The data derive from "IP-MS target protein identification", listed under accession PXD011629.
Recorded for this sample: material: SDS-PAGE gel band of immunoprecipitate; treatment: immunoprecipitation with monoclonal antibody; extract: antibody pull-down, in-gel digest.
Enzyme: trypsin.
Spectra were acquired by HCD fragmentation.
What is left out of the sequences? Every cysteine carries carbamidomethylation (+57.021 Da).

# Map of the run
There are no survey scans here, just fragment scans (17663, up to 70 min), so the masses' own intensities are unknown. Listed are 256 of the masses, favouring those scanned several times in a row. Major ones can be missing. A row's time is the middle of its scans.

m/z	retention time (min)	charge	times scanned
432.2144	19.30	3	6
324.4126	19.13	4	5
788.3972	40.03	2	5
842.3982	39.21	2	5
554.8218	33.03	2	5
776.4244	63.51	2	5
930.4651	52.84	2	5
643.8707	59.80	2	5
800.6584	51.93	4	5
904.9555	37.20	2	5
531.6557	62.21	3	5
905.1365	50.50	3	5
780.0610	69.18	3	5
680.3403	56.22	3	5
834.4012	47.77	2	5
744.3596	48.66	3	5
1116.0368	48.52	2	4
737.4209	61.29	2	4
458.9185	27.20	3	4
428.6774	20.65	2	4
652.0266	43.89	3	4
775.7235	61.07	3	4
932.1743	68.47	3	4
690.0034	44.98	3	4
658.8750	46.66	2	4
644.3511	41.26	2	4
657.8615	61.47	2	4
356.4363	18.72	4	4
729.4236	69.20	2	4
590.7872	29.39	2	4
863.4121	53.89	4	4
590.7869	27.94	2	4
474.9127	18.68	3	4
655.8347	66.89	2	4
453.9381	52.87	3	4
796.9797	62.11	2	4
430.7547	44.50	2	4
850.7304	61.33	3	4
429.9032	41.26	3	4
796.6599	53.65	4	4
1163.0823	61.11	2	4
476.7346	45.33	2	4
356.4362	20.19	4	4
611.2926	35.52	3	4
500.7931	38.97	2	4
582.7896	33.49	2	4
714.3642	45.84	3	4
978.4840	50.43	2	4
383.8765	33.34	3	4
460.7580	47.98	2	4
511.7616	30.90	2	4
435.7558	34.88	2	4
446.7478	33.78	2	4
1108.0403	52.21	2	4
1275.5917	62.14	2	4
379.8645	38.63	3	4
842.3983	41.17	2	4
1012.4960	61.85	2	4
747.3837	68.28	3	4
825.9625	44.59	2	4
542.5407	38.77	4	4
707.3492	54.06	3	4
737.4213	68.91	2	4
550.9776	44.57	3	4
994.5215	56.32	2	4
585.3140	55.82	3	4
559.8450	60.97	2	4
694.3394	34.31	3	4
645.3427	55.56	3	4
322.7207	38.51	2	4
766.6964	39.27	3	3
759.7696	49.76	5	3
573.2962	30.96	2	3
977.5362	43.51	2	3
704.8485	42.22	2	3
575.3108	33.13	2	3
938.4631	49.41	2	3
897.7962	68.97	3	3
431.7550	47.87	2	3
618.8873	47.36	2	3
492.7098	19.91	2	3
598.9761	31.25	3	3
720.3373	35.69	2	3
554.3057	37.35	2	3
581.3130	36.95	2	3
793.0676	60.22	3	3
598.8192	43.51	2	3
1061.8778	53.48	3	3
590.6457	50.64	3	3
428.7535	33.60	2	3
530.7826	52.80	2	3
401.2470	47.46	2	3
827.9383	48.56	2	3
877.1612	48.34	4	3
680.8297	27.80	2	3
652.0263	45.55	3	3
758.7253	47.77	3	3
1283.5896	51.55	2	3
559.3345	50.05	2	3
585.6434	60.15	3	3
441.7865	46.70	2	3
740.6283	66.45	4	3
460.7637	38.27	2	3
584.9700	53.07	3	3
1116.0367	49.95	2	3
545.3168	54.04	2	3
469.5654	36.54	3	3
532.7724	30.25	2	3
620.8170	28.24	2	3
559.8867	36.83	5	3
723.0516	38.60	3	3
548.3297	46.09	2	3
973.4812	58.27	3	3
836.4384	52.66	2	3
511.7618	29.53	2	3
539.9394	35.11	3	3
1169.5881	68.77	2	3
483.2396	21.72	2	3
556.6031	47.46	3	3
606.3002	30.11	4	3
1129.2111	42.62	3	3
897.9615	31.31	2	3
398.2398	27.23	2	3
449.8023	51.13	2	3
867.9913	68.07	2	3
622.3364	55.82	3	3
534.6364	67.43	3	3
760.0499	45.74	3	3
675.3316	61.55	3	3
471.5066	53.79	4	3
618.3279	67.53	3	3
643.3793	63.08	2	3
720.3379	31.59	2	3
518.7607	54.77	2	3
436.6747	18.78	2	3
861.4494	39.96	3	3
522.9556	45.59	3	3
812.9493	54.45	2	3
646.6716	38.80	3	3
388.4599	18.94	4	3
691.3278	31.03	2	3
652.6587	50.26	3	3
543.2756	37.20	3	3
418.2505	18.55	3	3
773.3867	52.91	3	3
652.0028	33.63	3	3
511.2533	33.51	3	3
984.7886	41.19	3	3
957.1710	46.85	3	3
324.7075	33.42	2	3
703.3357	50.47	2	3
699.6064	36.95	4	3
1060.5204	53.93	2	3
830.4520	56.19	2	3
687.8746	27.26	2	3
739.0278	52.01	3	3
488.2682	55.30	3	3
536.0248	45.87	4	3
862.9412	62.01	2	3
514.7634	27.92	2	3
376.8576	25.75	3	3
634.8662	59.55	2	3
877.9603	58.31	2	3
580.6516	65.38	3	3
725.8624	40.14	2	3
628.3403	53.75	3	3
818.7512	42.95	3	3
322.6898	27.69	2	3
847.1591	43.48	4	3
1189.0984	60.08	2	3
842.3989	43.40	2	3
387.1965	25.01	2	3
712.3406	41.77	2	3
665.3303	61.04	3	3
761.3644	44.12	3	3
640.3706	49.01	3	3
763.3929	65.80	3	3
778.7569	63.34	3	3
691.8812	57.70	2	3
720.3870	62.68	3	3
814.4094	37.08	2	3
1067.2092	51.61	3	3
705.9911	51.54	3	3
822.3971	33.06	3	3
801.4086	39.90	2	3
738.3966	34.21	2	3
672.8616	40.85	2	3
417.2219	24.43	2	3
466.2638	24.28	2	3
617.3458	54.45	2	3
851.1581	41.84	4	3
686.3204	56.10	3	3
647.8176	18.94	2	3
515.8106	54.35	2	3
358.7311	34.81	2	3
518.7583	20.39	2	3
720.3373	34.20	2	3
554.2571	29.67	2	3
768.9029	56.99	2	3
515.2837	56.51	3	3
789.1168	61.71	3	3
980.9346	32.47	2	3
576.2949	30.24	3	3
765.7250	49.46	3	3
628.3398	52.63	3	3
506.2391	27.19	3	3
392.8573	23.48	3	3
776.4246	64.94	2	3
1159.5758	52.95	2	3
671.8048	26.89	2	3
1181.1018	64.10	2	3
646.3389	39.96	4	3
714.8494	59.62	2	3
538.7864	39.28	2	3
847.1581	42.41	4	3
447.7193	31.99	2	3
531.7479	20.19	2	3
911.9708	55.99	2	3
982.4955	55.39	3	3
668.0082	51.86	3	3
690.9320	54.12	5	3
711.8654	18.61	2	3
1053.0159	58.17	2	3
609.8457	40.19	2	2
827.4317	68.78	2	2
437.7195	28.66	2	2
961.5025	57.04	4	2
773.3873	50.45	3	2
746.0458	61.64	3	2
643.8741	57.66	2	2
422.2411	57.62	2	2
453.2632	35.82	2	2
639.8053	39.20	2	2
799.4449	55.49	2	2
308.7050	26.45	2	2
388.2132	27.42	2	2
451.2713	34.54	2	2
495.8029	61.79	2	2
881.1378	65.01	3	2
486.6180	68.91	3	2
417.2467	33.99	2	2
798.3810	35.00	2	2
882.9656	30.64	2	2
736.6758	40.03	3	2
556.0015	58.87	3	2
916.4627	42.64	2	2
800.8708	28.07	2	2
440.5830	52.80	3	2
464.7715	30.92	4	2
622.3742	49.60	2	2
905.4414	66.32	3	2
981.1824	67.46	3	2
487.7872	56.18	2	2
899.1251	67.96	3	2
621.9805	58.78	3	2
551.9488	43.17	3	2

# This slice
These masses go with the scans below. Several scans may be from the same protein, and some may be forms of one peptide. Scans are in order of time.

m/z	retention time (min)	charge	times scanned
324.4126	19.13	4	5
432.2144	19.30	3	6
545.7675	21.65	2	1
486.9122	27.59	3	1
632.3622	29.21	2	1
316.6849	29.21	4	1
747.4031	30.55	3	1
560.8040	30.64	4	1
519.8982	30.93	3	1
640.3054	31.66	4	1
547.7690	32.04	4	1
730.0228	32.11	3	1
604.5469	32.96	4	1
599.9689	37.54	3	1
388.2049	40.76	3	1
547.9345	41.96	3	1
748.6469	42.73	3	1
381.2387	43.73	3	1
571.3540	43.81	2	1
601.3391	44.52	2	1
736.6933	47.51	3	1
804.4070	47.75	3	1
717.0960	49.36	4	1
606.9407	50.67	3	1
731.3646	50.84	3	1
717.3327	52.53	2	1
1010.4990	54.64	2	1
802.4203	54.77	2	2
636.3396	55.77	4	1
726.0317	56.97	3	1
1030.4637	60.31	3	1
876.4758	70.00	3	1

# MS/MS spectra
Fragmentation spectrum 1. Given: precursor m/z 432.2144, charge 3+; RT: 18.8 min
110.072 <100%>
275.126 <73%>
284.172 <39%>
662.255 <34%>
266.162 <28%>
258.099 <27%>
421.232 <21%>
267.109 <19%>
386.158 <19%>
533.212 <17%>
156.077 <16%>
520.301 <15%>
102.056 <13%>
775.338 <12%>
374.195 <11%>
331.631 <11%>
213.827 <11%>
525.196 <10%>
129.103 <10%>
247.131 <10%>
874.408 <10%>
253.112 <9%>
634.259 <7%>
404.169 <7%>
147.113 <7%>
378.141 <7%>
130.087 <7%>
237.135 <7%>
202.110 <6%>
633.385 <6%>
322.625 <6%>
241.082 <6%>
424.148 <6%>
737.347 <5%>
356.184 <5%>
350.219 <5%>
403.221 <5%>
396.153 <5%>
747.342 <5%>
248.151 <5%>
Peak assignments:
m/z 147.113: y1 +K
m/z 284.172: y2 +H
m/z 421.232: y3 +H
m/z 520.301: y4 +V
m/z 633.385: y5 +I
m/z 275.126: b2 +HH
m/z 404.169: b3 +E
m/z 533.212: b4 +E
m/z 267.109: b4++
m/z 662.255: b5 +E
m/z 331.631: b5++
m/z 775.338: b6 +I
m/z 874.408: b7 +V
m/z 129.103: y1-H2O
m/z 130.087: y1-NH3
m/z 266.162: y2-H2O
m/z 403.221: y3-H2O
m/z 386.158: b3-H2O
m/z 322.625: b5-H2O++
m/z 247.131: a2
m/z 634.259: a5
m/z 747.342: a6
m/z 237.135: int. VH
m/z 350.219: int. IVH
m/z 374.195: int. VHH
m/z 378.141: int. HEE-H2O
m/z 396.153: int. HEE
m/z 525.196: int. HEEE
m/z 102.056: Imm-E
m/z 110.072: Imm-H
Likeliest peptide: HHEEEIVHHK
Chance of being right: 0.99
Could also be: -

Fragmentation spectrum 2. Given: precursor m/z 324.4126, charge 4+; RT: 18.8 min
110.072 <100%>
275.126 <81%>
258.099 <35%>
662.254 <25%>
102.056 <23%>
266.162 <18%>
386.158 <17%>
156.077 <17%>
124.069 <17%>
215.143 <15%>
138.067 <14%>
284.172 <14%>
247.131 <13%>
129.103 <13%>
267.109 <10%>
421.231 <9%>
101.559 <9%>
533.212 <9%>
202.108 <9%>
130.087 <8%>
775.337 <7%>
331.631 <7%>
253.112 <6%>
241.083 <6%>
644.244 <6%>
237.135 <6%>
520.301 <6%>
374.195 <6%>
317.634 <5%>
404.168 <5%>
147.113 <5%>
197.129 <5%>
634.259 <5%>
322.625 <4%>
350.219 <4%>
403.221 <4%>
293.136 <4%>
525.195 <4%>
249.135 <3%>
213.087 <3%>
Same neutral mass as scan 1, at another charge and at about the same time. Recurring here: that scan's b4++, b5, b5++, b6, y1, y2, y3 and y4.
Peak assignments:
m/z 147.113: y1 +K
m/z 284.172: y2 +H
m/z 421.231: y3 +H
m/z 520.301: y4 +V
m/z 275.126: b2 +HH
m/z 138.067: b2++
m/z 404.168: b3 +E
m/z 533.212: b4 +E
m/z 267.109: b4++
m/z 662.254: b5 +E
m/z 331.631: b5++
m/z 775.337: b6 +I
m/z 129.103: y1-H2O
m/z 130.087: y1-NH3
m/z 266.162: y2-H2O
m/z 403.221: y3-H2O
m/z 386.158: b3-H2O
m/z 644.244: b5-H2O
m/z 322.625: b5-H2O++
m/z 247.131: a2
m/z 634.259: a5
m/z 237.135: int. VH
m/z 350.219: int. IVH
m/z 374.195: int. VHH
m/z 525.195: int. HEEE
m/z 102.056: Imm-E
m/z 110.072: Imm-H
Likeliest peptide: HHEEEIVHHK
Chance of being right: 0.99
Could also be: -

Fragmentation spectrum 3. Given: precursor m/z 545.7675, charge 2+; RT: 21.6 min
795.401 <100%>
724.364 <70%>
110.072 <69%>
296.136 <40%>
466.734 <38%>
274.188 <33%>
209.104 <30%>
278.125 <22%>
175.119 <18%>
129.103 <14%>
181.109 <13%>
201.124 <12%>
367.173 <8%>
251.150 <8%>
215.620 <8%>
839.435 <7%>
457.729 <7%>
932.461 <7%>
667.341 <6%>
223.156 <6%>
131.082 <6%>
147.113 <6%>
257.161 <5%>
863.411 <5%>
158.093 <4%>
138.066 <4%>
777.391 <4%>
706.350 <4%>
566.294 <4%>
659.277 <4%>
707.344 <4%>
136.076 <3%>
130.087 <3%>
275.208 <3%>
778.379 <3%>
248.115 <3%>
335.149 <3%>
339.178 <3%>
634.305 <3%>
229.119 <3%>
Peak assignments:
m/z 175.119: y1 +R
m/z 274.188: y2 +V
m/z 566.294: y4 +YE
m/z 667.341: y5 +T
m/z 724.364: y6 +G
m/z 795.401: y7 +A
m/z 932.461: y8 +H
m/z 466.734: y8++
m/z 296.136: b3 +SAH
m/z 367.173: b4 +A
m/z 158.093: y1-NH3
m/z 257.161: y2-NH3
m/z 706.350: y6-H2O
m/z 707.344: y6-NH3
m/z 777.391: y7-H2O
m/z 778.379: y7-NH3
m/z 457.729: y8-H2O++
m/z 278.125: b3-H2O
m/z 131.082: a2
m/z 339.178: a4
m/z 181.109: int. AH-CO
m/z 201.124: int. EV-CO
m/z 209.104: int. AH
m/z 229.119: int. EV
m/z 110.072: Imm-H
m/z 136.076: Imm-Y
Likeliest peptide: SAHAGTYEVR
Chance of being right: 0.99
Could also be: -

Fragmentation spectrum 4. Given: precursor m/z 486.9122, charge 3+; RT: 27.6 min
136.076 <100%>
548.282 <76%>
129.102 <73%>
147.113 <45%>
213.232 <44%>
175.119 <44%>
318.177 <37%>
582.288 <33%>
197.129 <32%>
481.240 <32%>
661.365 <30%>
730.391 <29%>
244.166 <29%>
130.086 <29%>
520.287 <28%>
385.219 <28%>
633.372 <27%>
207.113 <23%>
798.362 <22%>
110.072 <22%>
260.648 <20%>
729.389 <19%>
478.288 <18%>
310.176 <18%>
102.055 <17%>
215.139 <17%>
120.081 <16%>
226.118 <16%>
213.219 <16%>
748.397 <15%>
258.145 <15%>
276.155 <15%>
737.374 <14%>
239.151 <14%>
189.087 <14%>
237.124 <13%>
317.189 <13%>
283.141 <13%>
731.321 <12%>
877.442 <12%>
Peak assignments:
m/z 147.113: y1 +K
m/z 318.177: y3 +GN
m/z 481.240: y4 +Y
m/z 582.288: y5 +T
m/z 798.362: y7 +SE
m/z 385.219: b3 +VRE
m/z 548.282: b4 +Y
m/z 661.365: b5 +L
m/z 748.397: b6 +S
m/z 877.442: b7 +E
m/z 129.102: y1-H2O
m/z 130.086: y1-NH3
m/z 239.151: b2-NH3
m/z 120.081: b2-NH3++
m/z 730.391: b6-H2O
m/z 520.287: a4
m/z 633.372: a5
m/z 102.055: Imm-E
m/z 136.076: Imm-Y
Likeliest peptide: VREYLSETYGNK
Chance of being right: 0.99
Could also be: -

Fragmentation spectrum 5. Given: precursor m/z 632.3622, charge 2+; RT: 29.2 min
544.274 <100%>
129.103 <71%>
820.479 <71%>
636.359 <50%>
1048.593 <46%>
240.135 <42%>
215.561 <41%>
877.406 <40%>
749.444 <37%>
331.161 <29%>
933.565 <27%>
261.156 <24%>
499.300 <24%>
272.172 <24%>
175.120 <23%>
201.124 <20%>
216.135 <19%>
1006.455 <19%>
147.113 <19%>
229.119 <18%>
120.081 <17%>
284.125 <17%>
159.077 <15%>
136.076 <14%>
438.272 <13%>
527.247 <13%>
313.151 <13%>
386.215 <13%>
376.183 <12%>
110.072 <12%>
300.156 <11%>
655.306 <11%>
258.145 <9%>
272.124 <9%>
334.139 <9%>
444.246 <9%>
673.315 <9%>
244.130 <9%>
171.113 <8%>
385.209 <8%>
Peak assignments:
m/z 175.120: y1 +R
m/z 272.172: y2 +P
m/z 386.215: y3 +N
m/z 499.300: y4 +L
m/z 636.359: y5 +H
m/z 749.444: y6 +L
m/z 820.479: y7 +A
m/z 933.565: y8 +I
m/z 1048.593: y9 +D
m/z 216.135: b2 +SK
m/z 331.161: b3 +D
m/z 444.246: b4 +I
m/z 258.145: b5++ +A
m/z 313.151: b3-H2O
m/z 201.124: int. DI-CO
m/z 229.119: int. DI
m/z 244.130: int. KD
m/z 300.156: int. DIA
m/z 110.072: Imm-H
Likeliest peptide: SKDIALHLNPR
Chance of being right: 0.99
Could also be: -
Another precursor seems to contribute: GTVEGFEPADNK (2+), giving y1 147.113, b2 159.077, y2 261.156, y3 376.183, y5 544.274, y6 673.315, y8 877.406, y9 1006.455

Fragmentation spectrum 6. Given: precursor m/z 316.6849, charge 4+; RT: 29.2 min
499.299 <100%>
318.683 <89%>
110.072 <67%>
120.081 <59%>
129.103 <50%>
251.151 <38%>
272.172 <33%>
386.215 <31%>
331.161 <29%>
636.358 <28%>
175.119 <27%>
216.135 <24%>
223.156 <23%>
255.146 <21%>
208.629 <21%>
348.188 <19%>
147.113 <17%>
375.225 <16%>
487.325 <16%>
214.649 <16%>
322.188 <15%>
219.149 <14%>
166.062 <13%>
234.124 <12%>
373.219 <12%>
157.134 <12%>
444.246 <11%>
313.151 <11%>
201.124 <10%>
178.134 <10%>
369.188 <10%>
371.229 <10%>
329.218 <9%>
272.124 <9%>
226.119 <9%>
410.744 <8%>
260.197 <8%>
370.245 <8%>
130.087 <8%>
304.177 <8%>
The same neutral mass as scan 5, at another charge and at about the same time. The peaks in common include that scan's b2, b3, b4, y1, y2, y3, y4 and y5.
Peak assignments:
m/z 175.119: y1 +R
m/z 272.172: y2 +P
m/z 386.215: y3 +N
m/z 499.299: y4 +L
m/z 636.358: y5 +H
m/z 318.683: y5++
m/z 375.225: y6++ +L
m/z 410.744: y7++ +A
m/z 216.135: b2 +SK
m/z 331.161: b3 +D
m/z 444.246: b4 +I
m/z 255.146: y2-NH3
m/z 369.188: y3-NH3
m/z 313.151: b3-H2O
m/z 223.156: int. LH-CO
m/z 251.151: int. LH
m/z 322.188: int. ALH
m/z 110.072: Imm-H
Likeliest peptide: SKDIALHLNPR
Chance of being right: 0.99
Could also be: -

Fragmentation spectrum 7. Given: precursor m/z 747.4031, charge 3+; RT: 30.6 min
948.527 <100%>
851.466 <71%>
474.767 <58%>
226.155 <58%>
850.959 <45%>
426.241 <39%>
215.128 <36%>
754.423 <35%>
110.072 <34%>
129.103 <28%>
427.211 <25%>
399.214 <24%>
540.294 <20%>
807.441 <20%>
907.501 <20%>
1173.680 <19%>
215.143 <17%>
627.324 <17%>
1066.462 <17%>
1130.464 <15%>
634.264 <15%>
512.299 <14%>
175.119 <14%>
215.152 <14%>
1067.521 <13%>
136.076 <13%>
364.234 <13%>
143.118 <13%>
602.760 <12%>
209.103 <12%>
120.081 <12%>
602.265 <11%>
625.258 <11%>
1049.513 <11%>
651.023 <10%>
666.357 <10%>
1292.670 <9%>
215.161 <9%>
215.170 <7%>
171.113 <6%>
Peak assignments:
m/z 175.119: y1 +R
m/z 754.423: y8
m/z 851.466: y9 +P
m/z 426.241: y9++
m/z 948.527: y10 +P
m/z 474.767: y10++
m/z 1173.680: y12 +PK
m/z 807.441: y17++
m/z 850.959: y18++ +S
m/z 907.501: y19++ +I
m/z 651.023: y20+++ +H
m/z 427.211: b4
m/z 540.294: b5 +I
m/z 627.324: b6 +S
m/z 1067.521: b11
m/z 1292.670: b13 +PK
m/z 1049.513: b11-H2O
m/z 399.214: a4
m/z 512.299: a5
m/z 209.103: int. AH
m/z 226.155: int. PK
m/z 110.072: Imm-H
m/z 120.081: Imm-F
Likeliest peptide: FAAHISPAQGSPKPPPAASPGVR
Chance of being right: 0.90
Could also be: -

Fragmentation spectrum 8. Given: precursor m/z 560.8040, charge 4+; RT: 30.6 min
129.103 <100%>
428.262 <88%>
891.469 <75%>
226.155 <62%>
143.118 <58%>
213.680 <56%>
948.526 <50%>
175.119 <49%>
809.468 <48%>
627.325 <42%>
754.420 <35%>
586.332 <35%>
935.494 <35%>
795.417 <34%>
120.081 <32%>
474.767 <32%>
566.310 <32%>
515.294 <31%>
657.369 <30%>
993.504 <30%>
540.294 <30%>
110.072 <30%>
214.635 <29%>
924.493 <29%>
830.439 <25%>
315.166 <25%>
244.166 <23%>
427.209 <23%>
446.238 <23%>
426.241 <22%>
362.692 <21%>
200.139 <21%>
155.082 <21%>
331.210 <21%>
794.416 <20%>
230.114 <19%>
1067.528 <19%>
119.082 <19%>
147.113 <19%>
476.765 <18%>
Same neutral mass as scan 7, at another charge and at about the same time. The peaks in common include scan 7's b5, b6, b11, y1, y8, y9++, y10 and y10++.
Peak assignments:
m/z 175.119: y1 +R
m/z 331.210: y3 +GV
m/z 428.262: y4 +P
m/z 214.635: y4++
m/z 515.294: y5 +S
m/z 586.332: y6 +A
m/z 657.369: y7 +A
m/z 754.420: y8 +P
m/z 426.241: y9++ +P
m/z 948.526: y10 +P
m/z 474.767: y10++
m/z 427.209: b4
m/z 540.294: b5 +I
m/z 627.325: b6 +S
m/z 362.692: b7++ +P
m/z 795.417: b8 +A
m/z 1067.528: b11 +QGS
m/z 155.082: int. PG
m/z 226.155: int. PK
m/z 230.114: int. AAS
m/z 110.072: Imm-H
m/z 120.081: Imm-F
Likeliest peptide: FAAHISPAQGSPKPPPAASPGVR
Chance of being right: 0.99
Could also be: -

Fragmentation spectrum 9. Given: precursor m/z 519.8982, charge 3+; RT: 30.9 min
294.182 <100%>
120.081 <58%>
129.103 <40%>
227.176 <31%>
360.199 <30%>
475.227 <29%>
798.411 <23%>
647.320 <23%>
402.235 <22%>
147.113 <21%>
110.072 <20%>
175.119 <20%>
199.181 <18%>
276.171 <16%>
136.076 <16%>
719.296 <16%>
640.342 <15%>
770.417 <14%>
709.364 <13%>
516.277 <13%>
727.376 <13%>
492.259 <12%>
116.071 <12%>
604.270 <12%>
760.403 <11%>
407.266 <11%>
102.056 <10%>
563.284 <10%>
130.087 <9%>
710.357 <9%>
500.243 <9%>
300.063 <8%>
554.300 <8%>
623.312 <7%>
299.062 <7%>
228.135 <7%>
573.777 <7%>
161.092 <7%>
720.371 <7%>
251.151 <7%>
Peak assignments:
m/z 175.119: y1 +R
m/z 360.199: y3 +GQ
m/z 475.227: y4 +N(+0.98)
m/z 604.270: y5 +E
m/z 719.296: y6 +D
m/z 563.284: b5
m/z 710.357: b6 +F
m/z 102.056: Imm-E
m/z 120.081: Imm-F
Likeliest peptide: TKADFFEDEN(+0.98)GQR
Chance of being right: 0.99
Could also be: -

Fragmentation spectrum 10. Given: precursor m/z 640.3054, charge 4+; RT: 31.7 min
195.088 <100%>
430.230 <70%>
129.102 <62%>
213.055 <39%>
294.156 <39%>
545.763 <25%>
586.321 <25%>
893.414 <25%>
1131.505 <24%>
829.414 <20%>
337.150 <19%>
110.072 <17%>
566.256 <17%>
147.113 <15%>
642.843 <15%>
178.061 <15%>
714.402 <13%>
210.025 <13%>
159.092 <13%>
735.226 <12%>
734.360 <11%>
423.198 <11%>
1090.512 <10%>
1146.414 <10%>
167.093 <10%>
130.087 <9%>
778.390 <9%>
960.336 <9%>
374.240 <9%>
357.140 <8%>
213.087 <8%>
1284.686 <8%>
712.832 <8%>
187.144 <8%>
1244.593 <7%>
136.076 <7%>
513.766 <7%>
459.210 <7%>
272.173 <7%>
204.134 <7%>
Peak assignments:
m/z 272.173: y2 +PR
m/z 778.390: y7
m/z 893.414: y8 +N(+0.98)
m/z 195.088: b2 +GH
m/z 294.156: b3 +V
m/z 712.832: b13++
m/z 829.414: y8-CH4SO
m/z 459.210: b9-H2O++
m/z 167.093: a2
m/z 110.072: Imm-H
Likeliest peptide: GHVPSDADRFQVDLQN(+0.98)GSSM(+15.99)KPR
Chance of being right: 0.90
Could also be: -

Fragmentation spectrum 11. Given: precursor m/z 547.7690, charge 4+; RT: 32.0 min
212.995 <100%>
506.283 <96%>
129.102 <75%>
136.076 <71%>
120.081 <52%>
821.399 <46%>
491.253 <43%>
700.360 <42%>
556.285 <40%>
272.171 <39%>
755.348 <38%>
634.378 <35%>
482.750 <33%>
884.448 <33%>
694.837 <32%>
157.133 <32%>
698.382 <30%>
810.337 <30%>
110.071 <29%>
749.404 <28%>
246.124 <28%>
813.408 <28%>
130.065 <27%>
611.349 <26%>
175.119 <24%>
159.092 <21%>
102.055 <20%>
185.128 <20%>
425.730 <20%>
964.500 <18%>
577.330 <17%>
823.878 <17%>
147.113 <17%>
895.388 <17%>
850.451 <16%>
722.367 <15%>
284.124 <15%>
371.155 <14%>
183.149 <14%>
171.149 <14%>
Peak assignments:
m/z 175.119: y1 +R
m/z 272.171: y2 +P
m/z 506.283: y4 +PH
m/z 634.378: y5 +K
m/z 749.404: y6 +D
m/z 850.451: y7 +T
m/z 425.730: y7++
m/z 964.500: y8 +N
m/z 482.750: y8++
m/z 556.285: y9++ +F
m/z 694.837: y12++ +GGY
m/z 823.878: y14++ +EE
m/z 102.055: Imm-E
m/z 110.071: Imm-H
m/z 120.081: Imm-F
m/z 136.076: Imm-Y
m/z 159.092: Imm-W
Likeliest peptide: LKNWEEGGYFNTDKPHPR
Chance of being right: 0.99
Could also be: -

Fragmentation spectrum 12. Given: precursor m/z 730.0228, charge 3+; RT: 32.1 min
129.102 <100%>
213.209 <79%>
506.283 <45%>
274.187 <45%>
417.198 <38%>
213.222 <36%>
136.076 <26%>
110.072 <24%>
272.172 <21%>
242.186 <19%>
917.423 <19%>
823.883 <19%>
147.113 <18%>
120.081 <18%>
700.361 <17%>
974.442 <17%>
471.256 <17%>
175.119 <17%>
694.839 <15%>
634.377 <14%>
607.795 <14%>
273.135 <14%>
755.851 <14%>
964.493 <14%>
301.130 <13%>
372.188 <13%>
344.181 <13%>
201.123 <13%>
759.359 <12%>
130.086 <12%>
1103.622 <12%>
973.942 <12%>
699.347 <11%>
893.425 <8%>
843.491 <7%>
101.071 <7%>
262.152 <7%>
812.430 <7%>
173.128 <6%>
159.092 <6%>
Same neutral mass as scan 11, in a different charge state and at about the same time. Recurring here: that scan's y1, y2, y4, y5, y8, y12++ and y14++.
Peak assignments:
m/z 175.119: y1 +R
m/z 272.172: y2 +P
m/z 506.283: y4 +PH
m/z 634.377: y5 +K
m/z 964.493: y8 +NTD
m/z 694.839: y12++
m/z 759.359: y13++ +E
m/z 823.883: y14++ +E
m/z 973.942: y16++ +NW
m/z 242.186: b2 +LK
m/z 110.072: Imm-H
m/z 120.081: Imm-F
m/z 136.076: Imm-Y
m/z 159.092: Imm-W
m/z 974.442: y16++ isotope
Likeliest peptide: LKNWEEGGYFNTDKPHPR
Chance of being right: 0.99
Could also be: -

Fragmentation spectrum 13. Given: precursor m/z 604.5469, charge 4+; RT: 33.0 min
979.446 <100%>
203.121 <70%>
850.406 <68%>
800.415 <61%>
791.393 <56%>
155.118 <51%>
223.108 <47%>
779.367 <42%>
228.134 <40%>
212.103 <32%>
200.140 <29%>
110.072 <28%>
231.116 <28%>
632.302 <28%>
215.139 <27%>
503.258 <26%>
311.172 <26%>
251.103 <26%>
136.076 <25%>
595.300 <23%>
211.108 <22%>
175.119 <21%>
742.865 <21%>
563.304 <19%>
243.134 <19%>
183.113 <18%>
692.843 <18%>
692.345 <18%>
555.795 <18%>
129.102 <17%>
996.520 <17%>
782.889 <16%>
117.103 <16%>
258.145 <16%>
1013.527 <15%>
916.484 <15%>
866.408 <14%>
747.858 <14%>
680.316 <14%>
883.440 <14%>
Peak assignments:
m/z 883.440: y7
m/z 996.520: y8 +L
m/z 692.345: y11++ +SYH
m/z 742.865: y12++ +T
m/z 791.393: y13++ +P
m/z 228.134: b2 +VQ
m/z 129.102: y1-H2O
m/z 258.145: y2-NH3
m/z 866.408: y7-NH3
m/z 211.108: b2-NH3
m/z 200.140: a2
m/z 110.072: Imm-H
m/z 136.076: Imm-Y
m/z 692.843: y11++ isotope
Likeliest peptide: VQSYLENPTSYHLQQSQHQK
Chance of being right: 0.90
Could also be: -

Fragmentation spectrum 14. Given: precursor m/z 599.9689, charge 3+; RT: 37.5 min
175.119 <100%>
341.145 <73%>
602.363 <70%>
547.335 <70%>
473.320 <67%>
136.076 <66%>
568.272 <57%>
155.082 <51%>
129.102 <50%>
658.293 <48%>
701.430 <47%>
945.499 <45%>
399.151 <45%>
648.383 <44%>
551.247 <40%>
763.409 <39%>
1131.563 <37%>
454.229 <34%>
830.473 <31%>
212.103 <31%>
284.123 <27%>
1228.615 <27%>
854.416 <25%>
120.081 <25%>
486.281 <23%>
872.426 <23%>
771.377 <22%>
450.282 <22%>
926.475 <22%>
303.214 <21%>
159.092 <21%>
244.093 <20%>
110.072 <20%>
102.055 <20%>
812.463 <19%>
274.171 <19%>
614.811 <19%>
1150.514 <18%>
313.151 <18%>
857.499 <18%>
Peak assignments:
m/z 175.119: y1 +R
m/z 303.214: y2 +K
m/z 450.282: y3 +F
m/z 547.335: y4 +P
m/z 274.171: y4++
m/z 648.383: y5 +T
m/z 763.409: y6 +D
m/z 926.475: y7 +Y
m/z 658.293: b5
m/z 771.377: b6 +I
m/z 872.426: b7 +T
m/z 1150.514: b9 +YD
m/z 854.416: b7-H2O
m/z 102.055: Imm-E
m/z 120.081: Imm-F
m/z 136.076: Imm-Y
m/z 159.092: Imm-W
Likeliest peptide: WGREEITYDTPFKR
Chance of being right: 0.99
Could also be: -

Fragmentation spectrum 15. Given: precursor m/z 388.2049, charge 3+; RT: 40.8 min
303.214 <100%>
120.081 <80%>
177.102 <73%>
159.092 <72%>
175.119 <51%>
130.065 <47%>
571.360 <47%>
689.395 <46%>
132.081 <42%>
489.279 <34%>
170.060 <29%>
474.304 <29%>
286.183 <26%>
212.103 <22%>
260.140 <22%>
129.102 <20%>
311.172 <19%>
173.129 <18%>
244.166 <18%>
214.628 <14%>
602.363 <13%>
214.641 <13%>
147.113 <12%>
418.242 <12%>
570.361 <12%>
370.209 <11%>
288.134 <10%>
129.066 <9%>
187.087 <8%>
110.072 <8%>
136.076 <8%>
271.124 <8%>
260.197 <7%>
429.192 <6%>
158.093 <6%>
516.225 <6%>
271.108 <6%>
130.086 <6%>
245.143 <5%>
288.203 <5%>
Peak assignments:
m/z 175.119: y1 +R
m/z 303.214: y2 +K
m/z 418.242: y3 +D
m/z 489.279: y4 +A
m/z 245.143: y4++
m/z 602.363: y5 +I
m/z 689.395: y6 +S
m/z 288.134: b2 +WT
m/z 158.093: y1-NH3
m/z 260.140: a2
m/z 159.092: Imm-W
Likeliest peptide: WTWSIADKR
Chance of being right: 0.99
Could also be: -

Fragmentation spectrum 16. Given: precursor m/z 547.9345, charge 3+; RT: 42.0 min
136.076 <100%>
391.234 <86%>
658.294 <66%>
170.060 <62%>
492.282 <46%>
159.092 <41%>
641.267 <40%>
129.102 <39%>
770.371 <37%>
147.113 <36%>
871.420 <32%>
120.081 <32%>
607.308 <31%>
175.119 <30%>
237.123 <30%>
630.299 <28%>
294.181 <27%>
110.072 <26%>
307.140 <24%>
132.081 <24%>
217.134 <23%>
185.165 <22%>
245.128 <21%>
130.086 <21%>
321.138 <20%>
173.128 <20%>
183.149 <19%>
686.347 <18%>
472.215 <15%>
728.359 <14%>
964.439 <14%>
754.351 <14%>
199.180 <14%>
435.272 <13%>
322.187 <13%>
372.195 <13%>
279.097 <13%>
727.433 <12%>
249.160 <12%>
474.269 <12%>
Compared with scan 14, the neutral mass is about 156.10 Da lighter. Shared peaks include scan 14's b5. Moved by the same mass: that scan's y2 to 147.113 (y1 here), y3 to 294.181 (y2 here), y4 to 391.234 (y3 here), y5 to 492.282 (y4 here), y6 to 607.308 (y5 here).
Peak assignments:
m/z 147.113: y1 +K
m/z 294.181: y2 +F
m/z 391.234: y3 +P
m/z 492.282: y4 +T
m/z 607.308: y5 +D
m/z 770.371: y6 +Y
m/z 871.420: y7 +T
m/z 728.359: y12++
m/z 658.294: b5
m/z 129.102: y1-H2O
m/z 130.086: y1-NH3
m/z 474.269: y4-H2O
m/z 641.267: b5-NH3
m/z 321.138: b5-NH3++
m/z 754.351: b6-NH3
m/z 630.299: a5
m/z 217.134: int. PF-CO
m/z 245.128: int. PF
m/z 279.097: int. YD
m/z 472.215: int. GREE
m/z 120.081: Imm-F
m/z 136.076: Imm-Y
m/z 159.092: Imm-W
Likeliest peptide: WGREEITYDTPFK
Chance of being right: 0.99
Could also be: -

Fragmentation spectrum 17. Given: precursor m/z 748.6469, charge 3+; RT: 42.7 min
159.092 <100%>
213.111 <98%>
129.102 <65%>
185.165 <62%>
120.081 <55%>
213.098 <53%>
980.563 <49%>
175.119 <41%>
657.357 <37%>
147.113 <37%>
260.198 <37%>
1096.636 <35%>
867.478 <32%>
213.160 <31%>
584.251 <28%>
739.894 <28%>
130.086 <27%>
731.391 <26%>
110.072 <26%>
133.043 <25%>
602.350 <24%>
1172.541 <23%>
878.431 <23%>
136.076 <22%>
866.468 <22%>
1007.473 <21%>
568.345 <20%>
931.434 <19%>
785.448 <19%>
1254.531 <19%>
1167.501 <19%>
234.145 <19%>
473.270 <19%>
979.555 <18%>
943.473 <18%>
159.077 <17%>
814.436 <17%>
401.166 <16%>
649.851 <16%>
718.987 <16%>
Peak assignments:
m/z 147.113: y1 +K
m/z 260.198: y2 +L
m/z 602.350: y5 +NEV
m/z 731.391: y6 +E
m/z 878.431: y7 +M(+15.99)
m/z 1007.473: y8 +E
m/z 1167.501: y9 +C
m/z 584.251: y9++
m/z 1254.531: y10 +S
m/z 159.077: b2 +GT
m/z 129.102: y1-H2O
m/z 130.086: y1-NH3
m/z 814.436: y7-CH4SO
m/z 943.473: y8-CH4SO
m/z 133.043: Imm-C(cam)
m/z 159.092: Imm-W
Likeliest peptide: GTWEELCNSCEM(+15.99)ENEVLK
Chance of being right: 0.99
Could also be: -

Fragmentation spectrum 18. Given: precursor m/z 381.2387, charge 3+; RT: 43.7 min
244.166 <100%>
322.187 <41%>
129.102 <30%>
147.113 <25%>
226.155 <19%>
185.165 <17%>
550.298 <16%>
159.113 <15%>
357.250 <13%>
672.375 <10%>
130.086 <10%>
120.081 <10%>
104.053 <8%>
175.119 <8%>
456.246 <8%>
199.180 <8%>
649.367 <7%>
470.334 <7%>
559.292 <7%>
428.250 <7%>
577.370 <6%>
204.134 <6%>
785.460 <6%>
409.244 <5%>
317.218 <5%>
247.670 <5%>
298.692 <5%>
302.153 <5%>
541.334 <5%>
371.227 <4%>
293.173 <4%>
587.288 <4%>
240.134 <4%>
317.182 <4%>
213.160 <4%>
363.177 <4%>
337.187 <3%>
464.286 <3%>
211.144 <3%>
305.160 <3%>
Peak assignments:
m/z 147.113: y1 +K
m/z 244.166: y2 +P
m/z 357.250: y3 +I
m/z 470.334: y4 +L
m/z 371.227: b3 +IKE
m/z 541.334: b5 +LG
m/z 672.375: b6 +M
m/z 785.460: b7 +L
m/z 129.102: y1-H2O
m/z 130.086: y1-NH3
m/z 226.155: y2-H2O
m/z 211.144: int. IP
m/z 302.153: int. LGM
m/z 428.250: int. KELG
m/z 104.053: Imm-M
Likeliest peptide: IKELGMLIPK
Chance of being right: 0.99
Could also be: -

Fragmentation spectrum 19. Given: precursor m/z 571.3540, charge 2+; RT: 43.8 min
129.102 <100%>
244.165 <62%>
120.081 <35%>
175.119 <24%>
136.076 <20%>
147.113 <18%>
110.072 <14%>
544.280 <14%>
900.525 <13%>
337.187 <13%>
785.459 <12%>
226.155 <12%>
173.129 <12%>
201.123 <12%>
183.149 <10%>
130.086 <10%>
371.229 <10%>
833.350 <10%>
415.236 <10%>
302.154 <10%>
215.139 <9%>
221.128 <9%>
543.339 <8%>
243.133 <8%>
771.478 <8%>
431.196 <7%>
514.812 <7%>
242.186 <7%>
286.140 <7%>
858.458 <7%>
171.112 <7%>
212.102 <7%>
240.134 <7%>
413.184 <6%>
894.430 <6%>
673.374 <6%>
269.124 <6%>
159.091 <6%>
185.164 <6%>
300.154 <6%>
The same neutral mass as scan 18, in a different charge state and at about the same time. The peaks in common include that scan's b3, b7, y1 and y2.
Peak assignments:
m/z 147.113: y1 +K
m/z 244.165: y2 +P
m/z 771.478: y7
m/z 900.525: y8 +E
m/z 514.812: y9++ +K
m/z 242.186: b2 +IK
m/z 371.229: b3 +E
m/z 785.459: b7
m/z 129.102: y1-H2O
m/z 130.086: y1-NH3
m/z 226.155: y2-H2O
m/z 300.154: int. ELG
m/z 302.154: int. LGM
m/z 415.236: int. LGML
m/z 431.196: int. ELGM
Likeliest peptide: IKELGMLIPK
Chance of being right: 0.99
Could also be: -

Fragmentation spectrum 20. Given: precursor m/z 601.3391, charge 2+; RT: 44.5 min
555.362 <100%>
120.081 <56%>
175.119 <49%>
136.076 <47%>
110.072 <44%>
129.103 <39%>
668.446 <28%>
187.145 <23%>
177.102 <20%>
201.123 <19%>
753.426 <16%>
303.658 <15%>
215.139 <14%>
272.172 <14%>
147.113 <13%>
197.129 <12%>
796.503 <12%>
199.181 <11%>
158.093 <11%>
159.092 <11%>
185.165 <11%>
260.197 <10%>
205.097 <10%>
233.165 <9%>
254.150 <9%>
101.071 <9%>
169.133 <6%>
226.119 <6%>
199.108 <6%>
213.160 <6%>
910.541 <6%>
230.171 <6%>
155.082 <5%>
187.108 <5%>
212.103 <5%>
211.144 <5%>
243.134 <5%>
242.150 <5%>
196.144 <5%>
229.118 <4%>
Peak assignments:
m/z 175.119: y1 +R
m/z 555.362: y5
m/z 668.446: y6 +I
m/z 796.503: y7 +Q
m/z 910.541: y8 +N
m/z 205.097: b2 +GF
m/z 158.093: y1-NH3
m/z 177.102: a2
m/z 185.165: int. LV-CO
m/z 211.144: int. IP
m/z 213.160: int. LV
m/z 242.150: int. QI
m/z 101.071: Imm-Q
m/z 120.081: Imm-F
Likeliest peptide: GFSNQIPLVAR
Chance of being right: 0.99
Could also be: -

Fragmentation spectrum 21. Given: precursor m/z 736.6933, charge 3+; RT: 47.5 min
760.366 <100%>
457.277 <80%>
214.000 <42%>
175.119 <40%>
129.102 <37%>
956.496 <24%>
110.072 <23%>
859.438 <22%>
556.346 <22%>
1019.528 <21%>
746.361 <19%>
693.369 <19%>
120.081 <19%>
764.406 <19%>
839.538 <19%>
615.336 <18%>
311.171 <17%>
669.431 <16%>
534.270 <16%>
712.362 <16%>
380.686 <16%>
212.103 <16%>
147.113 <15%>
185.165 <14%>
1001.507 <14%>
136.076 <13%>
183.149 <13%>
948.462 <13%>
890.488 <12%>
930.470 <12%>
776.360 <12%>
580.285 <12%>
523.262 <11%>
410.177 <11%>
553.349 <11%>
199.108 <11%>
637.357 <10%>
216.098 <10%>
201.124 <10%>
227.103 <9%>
Peak assignments:
m/z 175.119: y1 +R
m/z 534.270: y4 +IMD
m/z 760.366: y6 +PE
m/z 380.686: y6++
m/z 859.438: y7 +V
m/z 930.470: y8 +A
m/z 1001.507: y9 +A
Likeliest peptide: GDTSM(+15.99)LKPTLM(+15.99)AAVPEIMDR
Chance of being right: 0.90
Could also be: -

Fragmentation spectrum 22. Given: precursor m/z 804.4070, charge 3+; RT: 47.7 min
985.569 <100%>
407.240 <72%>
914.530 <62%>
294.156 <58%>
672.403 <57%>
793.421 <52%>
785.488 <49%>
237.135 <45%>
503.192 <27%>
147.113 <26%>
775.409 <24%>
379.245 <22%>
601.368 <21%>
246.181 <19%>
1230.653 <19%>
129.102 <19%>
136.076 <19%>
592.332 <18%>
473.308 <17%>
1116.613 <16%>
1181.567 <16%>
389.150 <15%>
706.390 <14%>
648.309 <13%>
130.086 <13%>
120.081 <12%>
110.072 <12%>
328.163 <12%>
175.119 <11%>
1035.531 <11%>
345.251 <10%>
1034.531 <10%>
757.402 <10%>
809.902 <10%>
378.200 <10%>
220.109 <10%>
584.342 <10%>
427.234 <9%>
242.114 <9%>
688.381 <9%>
Peak assignments:
m/z 147.113: y1 +K
m/z 246.181: y2 +V
m/z 345.251: y3 +V
m/z 473.308: y4 +Q
m/z 601.368: y5 +Q
m/z 672.403: y6 +A
m/z 785.488: y7 +L
m/z 914.530: y8 +E
m/z 985.569: y9 +A
m/z 1116.613: y10 +M
m/z 1230.653: y11 +N
m/z 809.902: y15++
m/z 237.135: b2 +VH
m/z 294.156: b3 +G
m/z 407.240: b4 +L
m/z 706.390: b7 +PTT
m/z 793.421: b8 +S
m/z 1034.531: b11 +PSG
m/z 1181.567: b12 +M(+15.99)
m/z 648.309: b13++ +N
m/z 129.102: y1-H2O
m/z 130.086: y1-NH3
m/z 584.342: y5-NH3
m/z 688.381: b7-H2O
m/z 775.409: b8-H2O
m/z 379.245: a4
m/z 242.114: int. PSG
m/z 328.163: int. AQQ
m/z 389.150: int. PSGM(+15.99)
m/z 427.234: int. AQQV
m/z 503.192: int. PSGM(+15.99)N
m/z 110.072: Imm-H
m/z 1035.531: b11 isotope
Likeliest peptide: VHGLPTTSPSGM(+15.99)NMAELAQQVVK
Chance of being right: 0.99
Could also be: -

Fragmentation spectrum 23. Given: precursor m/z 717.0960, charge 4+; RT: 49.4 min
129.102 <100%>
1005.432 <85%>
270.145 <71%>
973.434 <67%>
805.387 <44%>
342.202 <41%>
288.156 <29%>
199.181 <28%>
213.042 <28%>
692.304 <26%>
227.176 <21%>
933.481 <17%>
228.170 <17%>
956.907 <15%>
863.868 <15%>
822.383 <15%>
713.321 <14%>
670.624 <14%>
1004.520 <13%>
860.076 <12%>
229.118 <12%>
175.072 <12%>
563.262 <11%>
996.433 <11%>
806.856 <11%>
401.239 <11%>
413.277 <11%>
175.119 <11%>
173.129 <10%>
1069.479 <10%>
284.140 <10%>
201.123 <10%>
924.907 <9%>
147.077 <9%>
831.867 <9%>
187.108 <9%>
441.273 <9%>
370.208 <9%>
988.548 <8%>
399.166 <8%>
Peak assignments:
m/z 175.119: y1 +R
m/z 563.262: y4 +ECV
m/z 692.304: y5 +E
m/z 805.387: y6 +L
m/z 933.481: y7 +K
m/z 1004.520: y8 +A
m/z 863.868: y14++
m/z 956.907: y15++ +W
m/z 1005.432: y16++ +P
m/z 670.624: y16+++
m/z 1069.479: y17++ +K
m/z 713.321: y17+++
m/z 822.383: y20+++ +LDV
m/z 860.076: y21+++ +L
m/z 175.072: b2 +SS
m/z 288.156: b3 +I
m/z 401.239: b4 +L
m/z 831.867: y14-CH4SO++
m/z 924.907: y15-CH4SO++
m/z 973.434: y16-CH4SO++
m/z 996.433: y16-H2O++
m/z 270.145: b3-H2O
m/z 147.077: a2
m/z 173.129: int. SI-CO
m/z 199.181: int. IL-CO
m/z 201.123: int. SI
m/z 227.176: int. IL
m/z 228.170: int. VK
m/z 229.118: int. LD
m/z 284.140: int. PW
m/z 342.202: int. LLD
m/z 399.166: int. PWD
m/z 441.273: int. LLDV
Likeliest peptide: SSILLDVKPWDDETDM(+15.99)AKLEECVR
Chance of being right: 0.65
Could also be: SSILLDVKPWDDETDMSKLEECVR (confidence 0.05); anything else (confidence 0.30)

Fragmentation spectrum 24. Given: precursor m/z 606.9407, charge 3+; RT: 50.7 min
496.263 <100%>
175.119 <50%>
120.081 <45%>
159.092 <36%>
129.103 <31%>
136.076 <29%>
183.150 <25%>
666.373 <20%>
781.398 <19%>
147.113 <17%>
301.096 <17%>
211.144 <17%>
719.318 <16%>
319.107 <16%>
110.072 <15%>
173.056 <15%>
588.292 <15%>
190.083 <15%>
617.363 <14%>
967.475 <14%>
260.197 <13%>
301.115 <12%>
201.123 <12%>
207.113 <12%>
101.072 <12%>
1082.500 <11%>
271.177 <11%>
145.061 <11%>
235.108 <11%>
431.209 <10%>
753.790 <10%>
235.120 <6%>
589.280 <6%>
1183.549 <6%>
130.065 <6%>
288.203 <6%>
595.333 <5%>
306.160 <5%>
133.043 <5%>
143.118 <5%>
Peak assignments: none
Likeliest peptide: unidentified

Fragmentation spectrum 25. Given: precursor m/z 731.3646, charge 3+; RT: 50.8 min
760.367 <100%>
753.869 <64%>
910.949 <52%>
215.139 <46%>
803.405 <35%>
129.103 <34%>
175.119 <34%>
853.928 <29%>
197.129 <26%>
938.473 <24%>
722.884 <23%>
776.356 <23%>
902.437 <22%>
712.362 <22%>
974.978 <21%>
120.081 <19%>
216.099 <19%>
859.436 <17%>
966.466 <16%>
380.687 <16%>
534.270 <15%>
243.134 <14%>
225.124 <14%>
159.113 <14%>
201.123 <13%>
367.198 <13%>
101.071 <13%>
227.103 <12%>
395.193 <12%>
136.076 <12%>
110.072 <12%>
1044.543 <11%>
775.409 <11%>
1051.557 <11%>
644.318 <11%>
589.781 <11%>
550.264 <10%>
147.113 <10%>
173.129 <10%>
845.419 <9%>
Against scan 21, the neutral mass is about 15.99 Da lighter. The peaks in common include scan 21's y1, y4, y6, y6++ and y7.
Peak assignments:
m/z 175.119: y1 +R
m/z 534.270: y4 +IMD
m/z 760.367: y6 +PE
m/z 380.687: y6++
m/z 859.436: y7 +V
m/z 712.362: y19+++
m/z 1044.543: b10
Likeliest peptide: GDTSMLKPTLM(+15.99)AAVPEIMDR
Chance of being right: 0.85
Could also be: anything else (confidence 0.15)

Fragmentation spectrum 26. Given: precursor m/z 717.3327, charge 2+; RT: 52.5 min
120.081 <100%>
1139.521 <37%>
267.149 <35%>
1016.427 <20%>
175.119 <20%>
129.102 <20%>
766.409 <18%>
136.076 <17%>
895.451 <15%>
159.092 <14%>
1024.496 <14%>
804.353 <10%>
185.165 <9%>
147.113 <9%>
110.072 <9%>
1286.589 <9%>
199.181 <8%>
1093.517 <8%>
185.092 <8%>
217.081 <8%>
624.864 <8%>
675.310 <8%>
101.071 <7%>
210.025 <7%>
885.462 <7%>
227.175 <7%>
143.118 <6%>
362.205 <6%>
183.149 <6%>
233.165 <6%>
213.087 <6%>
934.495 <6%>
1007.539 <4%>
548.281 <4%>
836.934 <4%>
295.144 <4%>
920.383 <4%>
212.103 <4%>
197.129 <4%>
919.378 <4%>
Peak assignments:
m/z 175.119: y1 +R
m/z 766.409: y6
m/z 895.451: y7 +E
m/z 1024.496: y8 +E
m/z 1139.521: y9 +D
m/z 1286.589: y10 +F
m/z 295.144: b2 +FF
m/z 267.149: a2
m/z 199.181: int. LL-CO
m/z 227.175: int. LL
m/z 120.081: Imm-F
m/z 136.076: Imm-Y
Likeliest peptide: FFDEES(+27.99)YSLLR
Chance of being right: 0.45
Could also be: FFDEESYS(+27.99)LLR (confidence 0.45); anything else (confidence 0.10)
These differ only in where the modification sits.

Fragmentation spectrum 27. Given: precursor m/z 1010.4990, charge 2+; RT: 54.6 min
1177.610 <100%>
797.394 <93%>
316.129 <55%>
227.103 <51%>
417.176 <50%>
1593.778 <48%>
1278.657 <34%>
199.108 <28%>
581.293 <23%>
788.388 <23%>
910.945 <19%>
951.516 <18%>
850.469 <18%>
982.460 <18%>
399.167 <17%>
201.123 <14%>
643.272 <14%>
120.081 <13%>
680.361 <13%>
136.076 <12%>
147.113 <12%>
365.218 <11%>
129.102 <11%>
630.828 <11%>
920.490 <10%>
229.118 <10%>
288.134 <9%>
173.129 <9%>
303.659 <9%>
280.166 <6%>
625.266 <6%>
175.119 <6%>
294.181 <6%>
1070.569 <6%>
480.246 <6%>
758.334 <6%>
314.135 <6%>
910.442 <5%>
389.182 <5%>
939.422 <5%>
Peak assignments:
m/z 147.113: y1 +K
m/z 294.181: y2 +F
m/z 365.218: y3 +A
m/z 480.246: y4 +D
m/z 581.293: y5 +T
m/z 680.361: y6 +V
m/z 850.469: y8 +GL
m/z 951.516: y9 +T
m/z 1177.610: y11 +PE
m/z 1278.657: y12 +T
m/z 1593.778: y14 +PW(+31.99)
m/z 797.394: y14++
m/z 910.442: y16++ +PE
m/z 201.123: b2 +LS
m/z 129.102: y1-H2O
m/z 630.828: y12-H2O++
m/z 788.388: y14-H2O++
m/z 280.166: b3-H2O
m/z 173.129: a2
m/z 199.108: int. TP
m/z 227.103: int. PE
m/z 288.134: int. PW(+31.99)-CO
m/z 314.135: int. SPE
m/z 316.129: int. PW(+31.99)
m/z 399.167: int. PW(+31.99)T-H2O
m/z 417.176: int. PW(+31.99)T
m/z 643.272: int. PEPW(+31.99)T
m/z 120.081: Imm-F
Likeliest peptide: LSPEPW(+31.99)TPETGLVTDAFK
Chance of being right: 0.90
Could also be: -

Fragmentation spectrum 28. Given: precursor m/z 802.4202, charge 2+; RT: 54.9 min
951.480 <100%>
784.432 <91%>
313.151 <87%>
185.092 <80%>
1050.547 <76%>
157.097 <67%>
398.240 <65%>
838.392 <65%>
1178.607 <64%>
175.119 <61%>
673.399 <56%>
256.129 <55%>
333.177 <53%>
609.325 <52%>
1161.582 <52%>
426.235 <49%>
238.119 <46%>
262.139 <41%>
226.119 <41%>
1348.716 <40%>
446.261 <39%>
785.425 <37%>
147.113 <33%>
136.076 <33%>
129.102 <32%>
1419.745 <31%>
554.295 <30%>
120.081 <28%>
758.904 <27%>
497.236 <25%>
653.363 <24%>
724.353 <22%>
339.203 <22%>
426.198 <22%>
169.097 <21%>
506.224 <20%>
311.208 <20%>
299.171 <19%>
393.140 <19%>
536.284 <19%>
Peak assignments:
m/z 147.113: y1 +K
m/z 262.139: y2 +D
m/z 333.177: y3 +A
m/z 446.261: y4 +L
m/z 609.325: y5 +Y
m/z 724.353: y6 +D
m/z 838.392: y7 +N
m/z 951.480: y8 +L
m/z 1050.547: y9 +V
m/z 1178.607: y10 +Q
m/z 1348.716: y12 +GL
m/z 1419.745: y13 +A
m/z 758.904: y14++ +P
m/z 185.092: b2 +SP
m/z 256.129: b3 +A
m/z 313.151: b4 +G
m/z 426.235: b5 +L
m/z 554.295: b6 +Q
m/z 653.363: b7 +V
m/z 129.102: y1-H2O
m/z 1161.582: y10-NH3
m/z 238.119: b3-H2O
m/z 536.284: b6-H2O
m/z 157.097: a2
m/z 398.240: a5
m/z 169.097: int. PA
m/z 226.119: int. PAG
m/z 299.171: int. GLQ
m/z 339.203: int. PAGL
m/z 393.140: int. NDY
m/z 506.224: int. LNDY
m/z 136.076: Imm-Y
Likeliest peptide: SPAGLQVLNDYLADK
Chance of being right: 0.99
Could also be: -

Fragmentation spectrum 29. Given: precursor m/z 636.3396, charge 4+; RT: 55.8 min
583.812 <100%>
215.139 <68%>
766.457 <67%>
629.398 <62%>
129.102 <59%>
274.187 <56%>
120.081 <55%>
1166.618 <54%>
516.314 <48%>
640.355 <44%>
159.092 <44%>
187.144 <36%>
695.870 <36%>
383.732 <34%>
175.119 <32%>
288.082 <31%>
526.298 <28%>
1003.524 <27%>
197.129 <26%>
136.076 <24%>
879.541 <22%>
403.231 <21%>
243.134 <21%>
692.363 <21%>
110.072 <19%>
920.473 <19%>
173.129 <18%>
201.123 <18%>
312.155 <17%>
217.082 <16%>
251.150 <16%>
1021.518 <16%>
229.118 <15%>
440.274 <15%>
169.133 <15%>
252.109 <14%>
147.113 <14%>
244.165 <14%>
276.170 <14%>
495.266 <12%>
Peak assignments:
m/z 175.119: y1 +R
m/z 274.187: y2 +V
m/z 403.231: y3 +E
m/z 516.314: y4 +L
m/z 629.398: y5 +L
m/z 766.457: y6 +H
m/z 383.732: y6++
m/z 879.541: y7 +I
m/z 440.274: y7++
m/z 526.298: y9++ +GD
m/z 1166.618: y10 +N(+0.98)
m/z 583.812: y10++
m/z 640.355: y11++ +I
m/z 276.170: b2 +FK
m/z 692.363: b6
m/z 920.473: b8 +ID
m/z 1021.518: b9 +T
m/z 695.870: y12-H2O++
m/z 173.129: int. LS-CO
m/z 187.144: int. TL-CO
m/z 197.129: int. TL-H2O
m/z 201.123: int. LS
m/z 215.139: int. TL
m/z 217.082: int. DT
m/z 229.118: int. ID
m/z 243.134: int. EL
m/z 251.150: int. IH
m/z 288.082: int. N(+0.98)GD
m/z 110.072: Imm-H
m/z 120.081: Imm-F
Likeliest peptide: FKELSSIDTLEIN(+0.98)GDIHLLEVR
Chance of being right: 0.98
Could also be: -

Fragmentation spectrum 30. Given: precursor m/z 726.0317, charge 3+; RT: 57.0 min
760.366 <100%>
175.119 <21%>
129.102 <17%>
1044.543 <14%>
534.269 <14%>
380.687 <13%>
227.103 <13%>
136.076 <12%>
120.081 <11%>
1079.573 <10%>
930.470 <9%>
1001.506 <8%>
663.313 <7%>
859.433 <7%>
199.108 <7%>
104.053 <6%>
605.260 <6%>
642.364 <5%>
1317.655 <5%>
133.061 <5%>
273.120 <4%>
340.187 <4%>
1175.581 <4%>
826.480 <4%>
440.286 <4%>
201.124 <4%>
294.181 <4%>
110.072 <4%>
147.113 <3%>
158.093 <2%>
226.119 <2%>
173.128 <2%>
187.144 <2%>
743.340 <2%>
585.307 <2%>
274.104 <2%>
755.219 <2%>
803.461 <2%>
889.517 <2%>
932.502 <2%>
Compared with scan 25, the neutral mass is about 16.00 Da lighter. Shared peaks include that scan's b10, y1, y4, y6, y6++ and y7.
Peak assignments:
m/z 175.119: y1 +R
m/z 534.269: y4 +IMD
m/z 663.313: y5 +E
m/z 760.366: y6 +P
m/z 380.687: y6++
m/z 859.433: y7 +V
m/z 930.470: y8 +A
m/z 1001.506: y9 +A
m/z 274.104: b3 +GDT
m/z 605.260: b6 +SML
m/z 1044.543: b10
m/z 1175.581: b11 +M
m/z 1317.655: b13 +AA
m/z 158.093: y1-NH3
m/z 273.120: y2-NH3
m/z 743.340: y6-NH3
m/z 199.108: int. PT
m/z 227.103: int. PE
m/z 340.187: int. PEI
m/z 440.286: int. LKPT
m/z 585.307: int. PTLMAA
m/z 104.053: Imm-M
Likeliest peptide: GDTSMLKPTLMAAVPEIMDR
Chance of being right: 0.99
Could also be: -

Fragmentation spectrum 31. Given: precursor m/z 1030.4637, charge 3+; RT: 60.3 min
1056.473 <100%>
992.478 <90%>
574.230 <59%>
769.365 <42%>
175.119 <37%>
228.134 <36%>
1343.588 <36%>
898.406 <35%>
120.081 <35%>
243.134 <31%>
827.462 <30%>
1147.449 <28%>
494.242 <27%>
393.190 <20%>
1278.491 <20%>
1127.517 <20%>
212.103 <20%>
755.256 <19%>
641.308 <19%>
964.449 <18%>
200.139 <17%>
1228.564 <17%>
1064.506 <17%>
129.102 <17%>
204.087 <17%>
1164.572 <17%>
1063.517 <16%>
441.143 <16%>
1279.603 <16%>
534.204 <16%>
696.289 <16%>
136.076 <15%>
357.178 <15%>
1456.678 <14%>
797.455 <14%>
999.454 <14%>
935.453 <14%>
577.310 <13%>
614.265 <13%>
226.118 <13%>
Peak assignments:
m/z 175.119: y1 +R
m/z 393.190: y3 +AM(+15.99)
m/z 494.242: y4 +T
m/z 641.308: y5 +F
m/z 769.365: y6 +Q
m/z 898.406: y7 +E
m/z 999.454: y8 +T
m/z 1056.473: y9 +G
m/z 1127.517: y10 +A
m/z 1228.564: y11 +T
m/z 1343.588: y12 +D
m/z 1456.678: y13 +L
m/z 228.134: b2 +QV
m/z 357.178: b3 +E
m/z 1147.449: b9
m/z 1278.491: b10 +M
m/z 577.310: y5-CH4SO
m/z 935.453: y8-CH4SO
m/z 992.478: y9-CH4SO
m/z 1063.517: y10-CH4SO
m/z 1164.572: y11-CH4SO
m/z 200.139: a2
m/z 243.134: int. LE
m/z 534.204: int. CMLE
m/z 120.081: Imm-F
Likeliest peptide: QVEVDCQQCMLEILDTAGTEQFTAM(+15.99)R
Chance of being right: 0.99
Could also be: -

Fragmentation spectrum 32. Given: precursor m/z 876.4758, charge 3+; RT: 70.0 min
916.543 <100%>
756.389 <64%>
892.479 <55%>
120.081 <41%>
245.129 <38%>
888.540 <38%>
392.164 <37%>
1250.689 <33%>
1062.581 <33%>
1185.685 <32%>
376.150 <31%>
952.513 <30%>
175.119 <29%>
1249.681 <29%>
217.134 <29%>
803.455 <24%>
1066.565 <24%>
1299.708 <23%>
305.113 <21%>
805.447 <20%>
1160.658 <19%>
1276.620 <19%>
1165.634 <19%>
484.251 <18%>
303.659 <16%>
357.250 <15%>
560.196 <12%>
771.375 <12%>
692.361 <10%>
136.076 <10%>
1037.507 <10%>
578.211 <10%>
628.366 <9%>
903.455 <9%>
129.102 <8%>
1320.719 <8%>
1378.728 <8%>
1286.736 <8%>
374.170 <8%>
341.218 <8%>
Peak assignments:
m/z 357.250: y3 +PLK
m/z 692.361: y6 +SM(+15.99)T
m/z 805.447: y7 +L
m/z 952.513: y8 +F
m/z 1249.681: y11 +PTV
m/z 1320.719: y12 +A
m/z 803.455: b7
m/z 916.543: b8 +L
m/z 1160.658: b10 +PF
m/z 1378.728: b12 +M(+15.99)A
m/z 129.102: y1-H2O
m/z 628.366: y6-CH4SO
m/z 1185.685: y11-CH4SO
m/z 888.540: a8
m/z 392.164: int. PFM(+15.99)
m/z 120.081: Imm-F
m/z 1250.689: y11 isotope
Likeliest peptide: LFRPAAFLPFM(+15.99)APTVFLSM(+15.99)TPLK
Chance of being right: 0.90
Could also be: -

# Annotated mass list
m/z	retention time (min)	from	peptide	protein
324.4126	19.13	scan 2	HHEEEIVHHK	ATP5IF1
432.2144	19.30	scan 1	HHEEEIVHHK	ATP5IF1
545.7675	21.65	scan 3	SAHAGTYEVR	SSR4
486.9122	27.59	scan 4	VREYLSETYGNK	TFEB
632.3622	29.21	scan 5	SKDIALHLNPR	LGALS8
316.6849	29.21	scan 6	SKDIALHLNPR	LGALS8
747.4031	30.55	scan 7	FAAHISPAQGSPKPPPAASPGVR	TFEB
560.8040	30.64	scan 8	FAAHISPAQGSPKPPPAASPGVR	TFEB
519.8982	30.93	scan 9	TKADFFEDEN(+0.98)GQR	ACSL3
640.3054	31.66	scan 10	GHVPSDADRFQVDLQN(+0.98)GSSM(+15.99)KPR	LGALS8
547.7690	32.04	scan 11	LKNWEEGGYFNTDKPHPR	ACSL3
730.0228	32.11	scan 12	LKNWEEGGYFNTDKPHPR	ACSL3
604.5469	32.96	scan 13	VQSYLENPTSYHLQQSQHQK	TFEB
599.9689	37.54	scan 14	WGREEITYDTPFKR	LGALS8
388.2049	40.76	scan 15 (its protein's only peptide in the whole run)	WTWSIADKR	ELOVL4 (rests on one peptide)
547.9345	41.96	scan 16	WGREEITYDTPFK	LGALS8
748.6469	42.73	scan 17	GTWEELCNSCEM(+15.99)ENEVLK	ACSL3
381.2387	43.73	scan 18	IKELGMLIPK	TFEB
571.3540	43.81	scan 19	IKELGMLIPK	TFEB
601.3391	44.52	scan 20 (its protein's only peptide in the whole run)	GFSNQIPLVAR	SPPL2B (rests on one peptide)
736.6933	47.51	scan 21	GDTSM(+15.99)LKPTLM(+15.99)AAVPEIMDR	ACSL3
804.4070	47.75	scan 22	VHGLPTTSPSGM(+15.99)NMAELAQQVVK	TFEB
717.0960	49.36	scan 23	SSILLDVKPWDDETDM(+15.99)AKLEECVR (uncertain)	EEF1B2, if the peptide is right
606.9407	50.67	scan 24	unlabelled	-
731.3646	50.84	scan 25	GDTSMLKPTLM(+15.99)AAVPEIMDR	ACSL3
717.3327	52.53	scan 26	FFDEES(+27.99)YSLLR (site uncertain)	SSR4
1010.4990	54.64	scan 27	LSPEPW(+31.99)TPETGLVTDAFK	ACSL3 (or a close relative)
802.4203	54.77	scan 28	SPAGLQVLNDYLADK	EEF1B2
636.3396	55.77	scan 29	FKELSSIDTLEIN(+0.98)GDIHLLEVR	LGALS8
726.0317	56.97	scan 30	GDTSMLKPTLMAAVPEIMDR	ACSL3
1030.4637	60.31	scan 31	QVEVDCQQCMLEILDTAGTEQFTAM(+15.99)R	RAP1A
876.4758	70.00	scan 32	LFRPAAFLPFM(+15.99)APTVFLSM(+15.99)TPLK	SFXN4

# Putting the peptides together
- Scans 3 and 26: 2 peptides of Translocon-associated protein subunit delta (SSR4, P51571, Homo sapiens). These scans cover residues 96-116 of its 173 residues.
- Scans 4, 7, 8, 13, 18, 19 and 22: 5 peptides of Transcription factor EB (TFEB, P19484, Homo sapiens). These scans cover residues 72-126, 255-264 and 325-347 of its 476 residues.
- Scans 5, 6, 10, 14, 16 and 29: 5 peptides of Galectin-8 (LGALS8, O00214, Homo sapiens). These scans cover residues 37-59, 86-99, 223-233 and 294-315 of its 317 residues.
- Scans 9, 11, 12, 17, 21, 25, 27 and 30: 5 peptides of Fatty acid CoA ligase Acsl3 (ACSL3, O95573, Homo sapiens). These scans cover residues 370-389, 508-525, 546-558, 643-660 and 682-699 of its 720 residues. 1 of the peptides could also come from a close relative.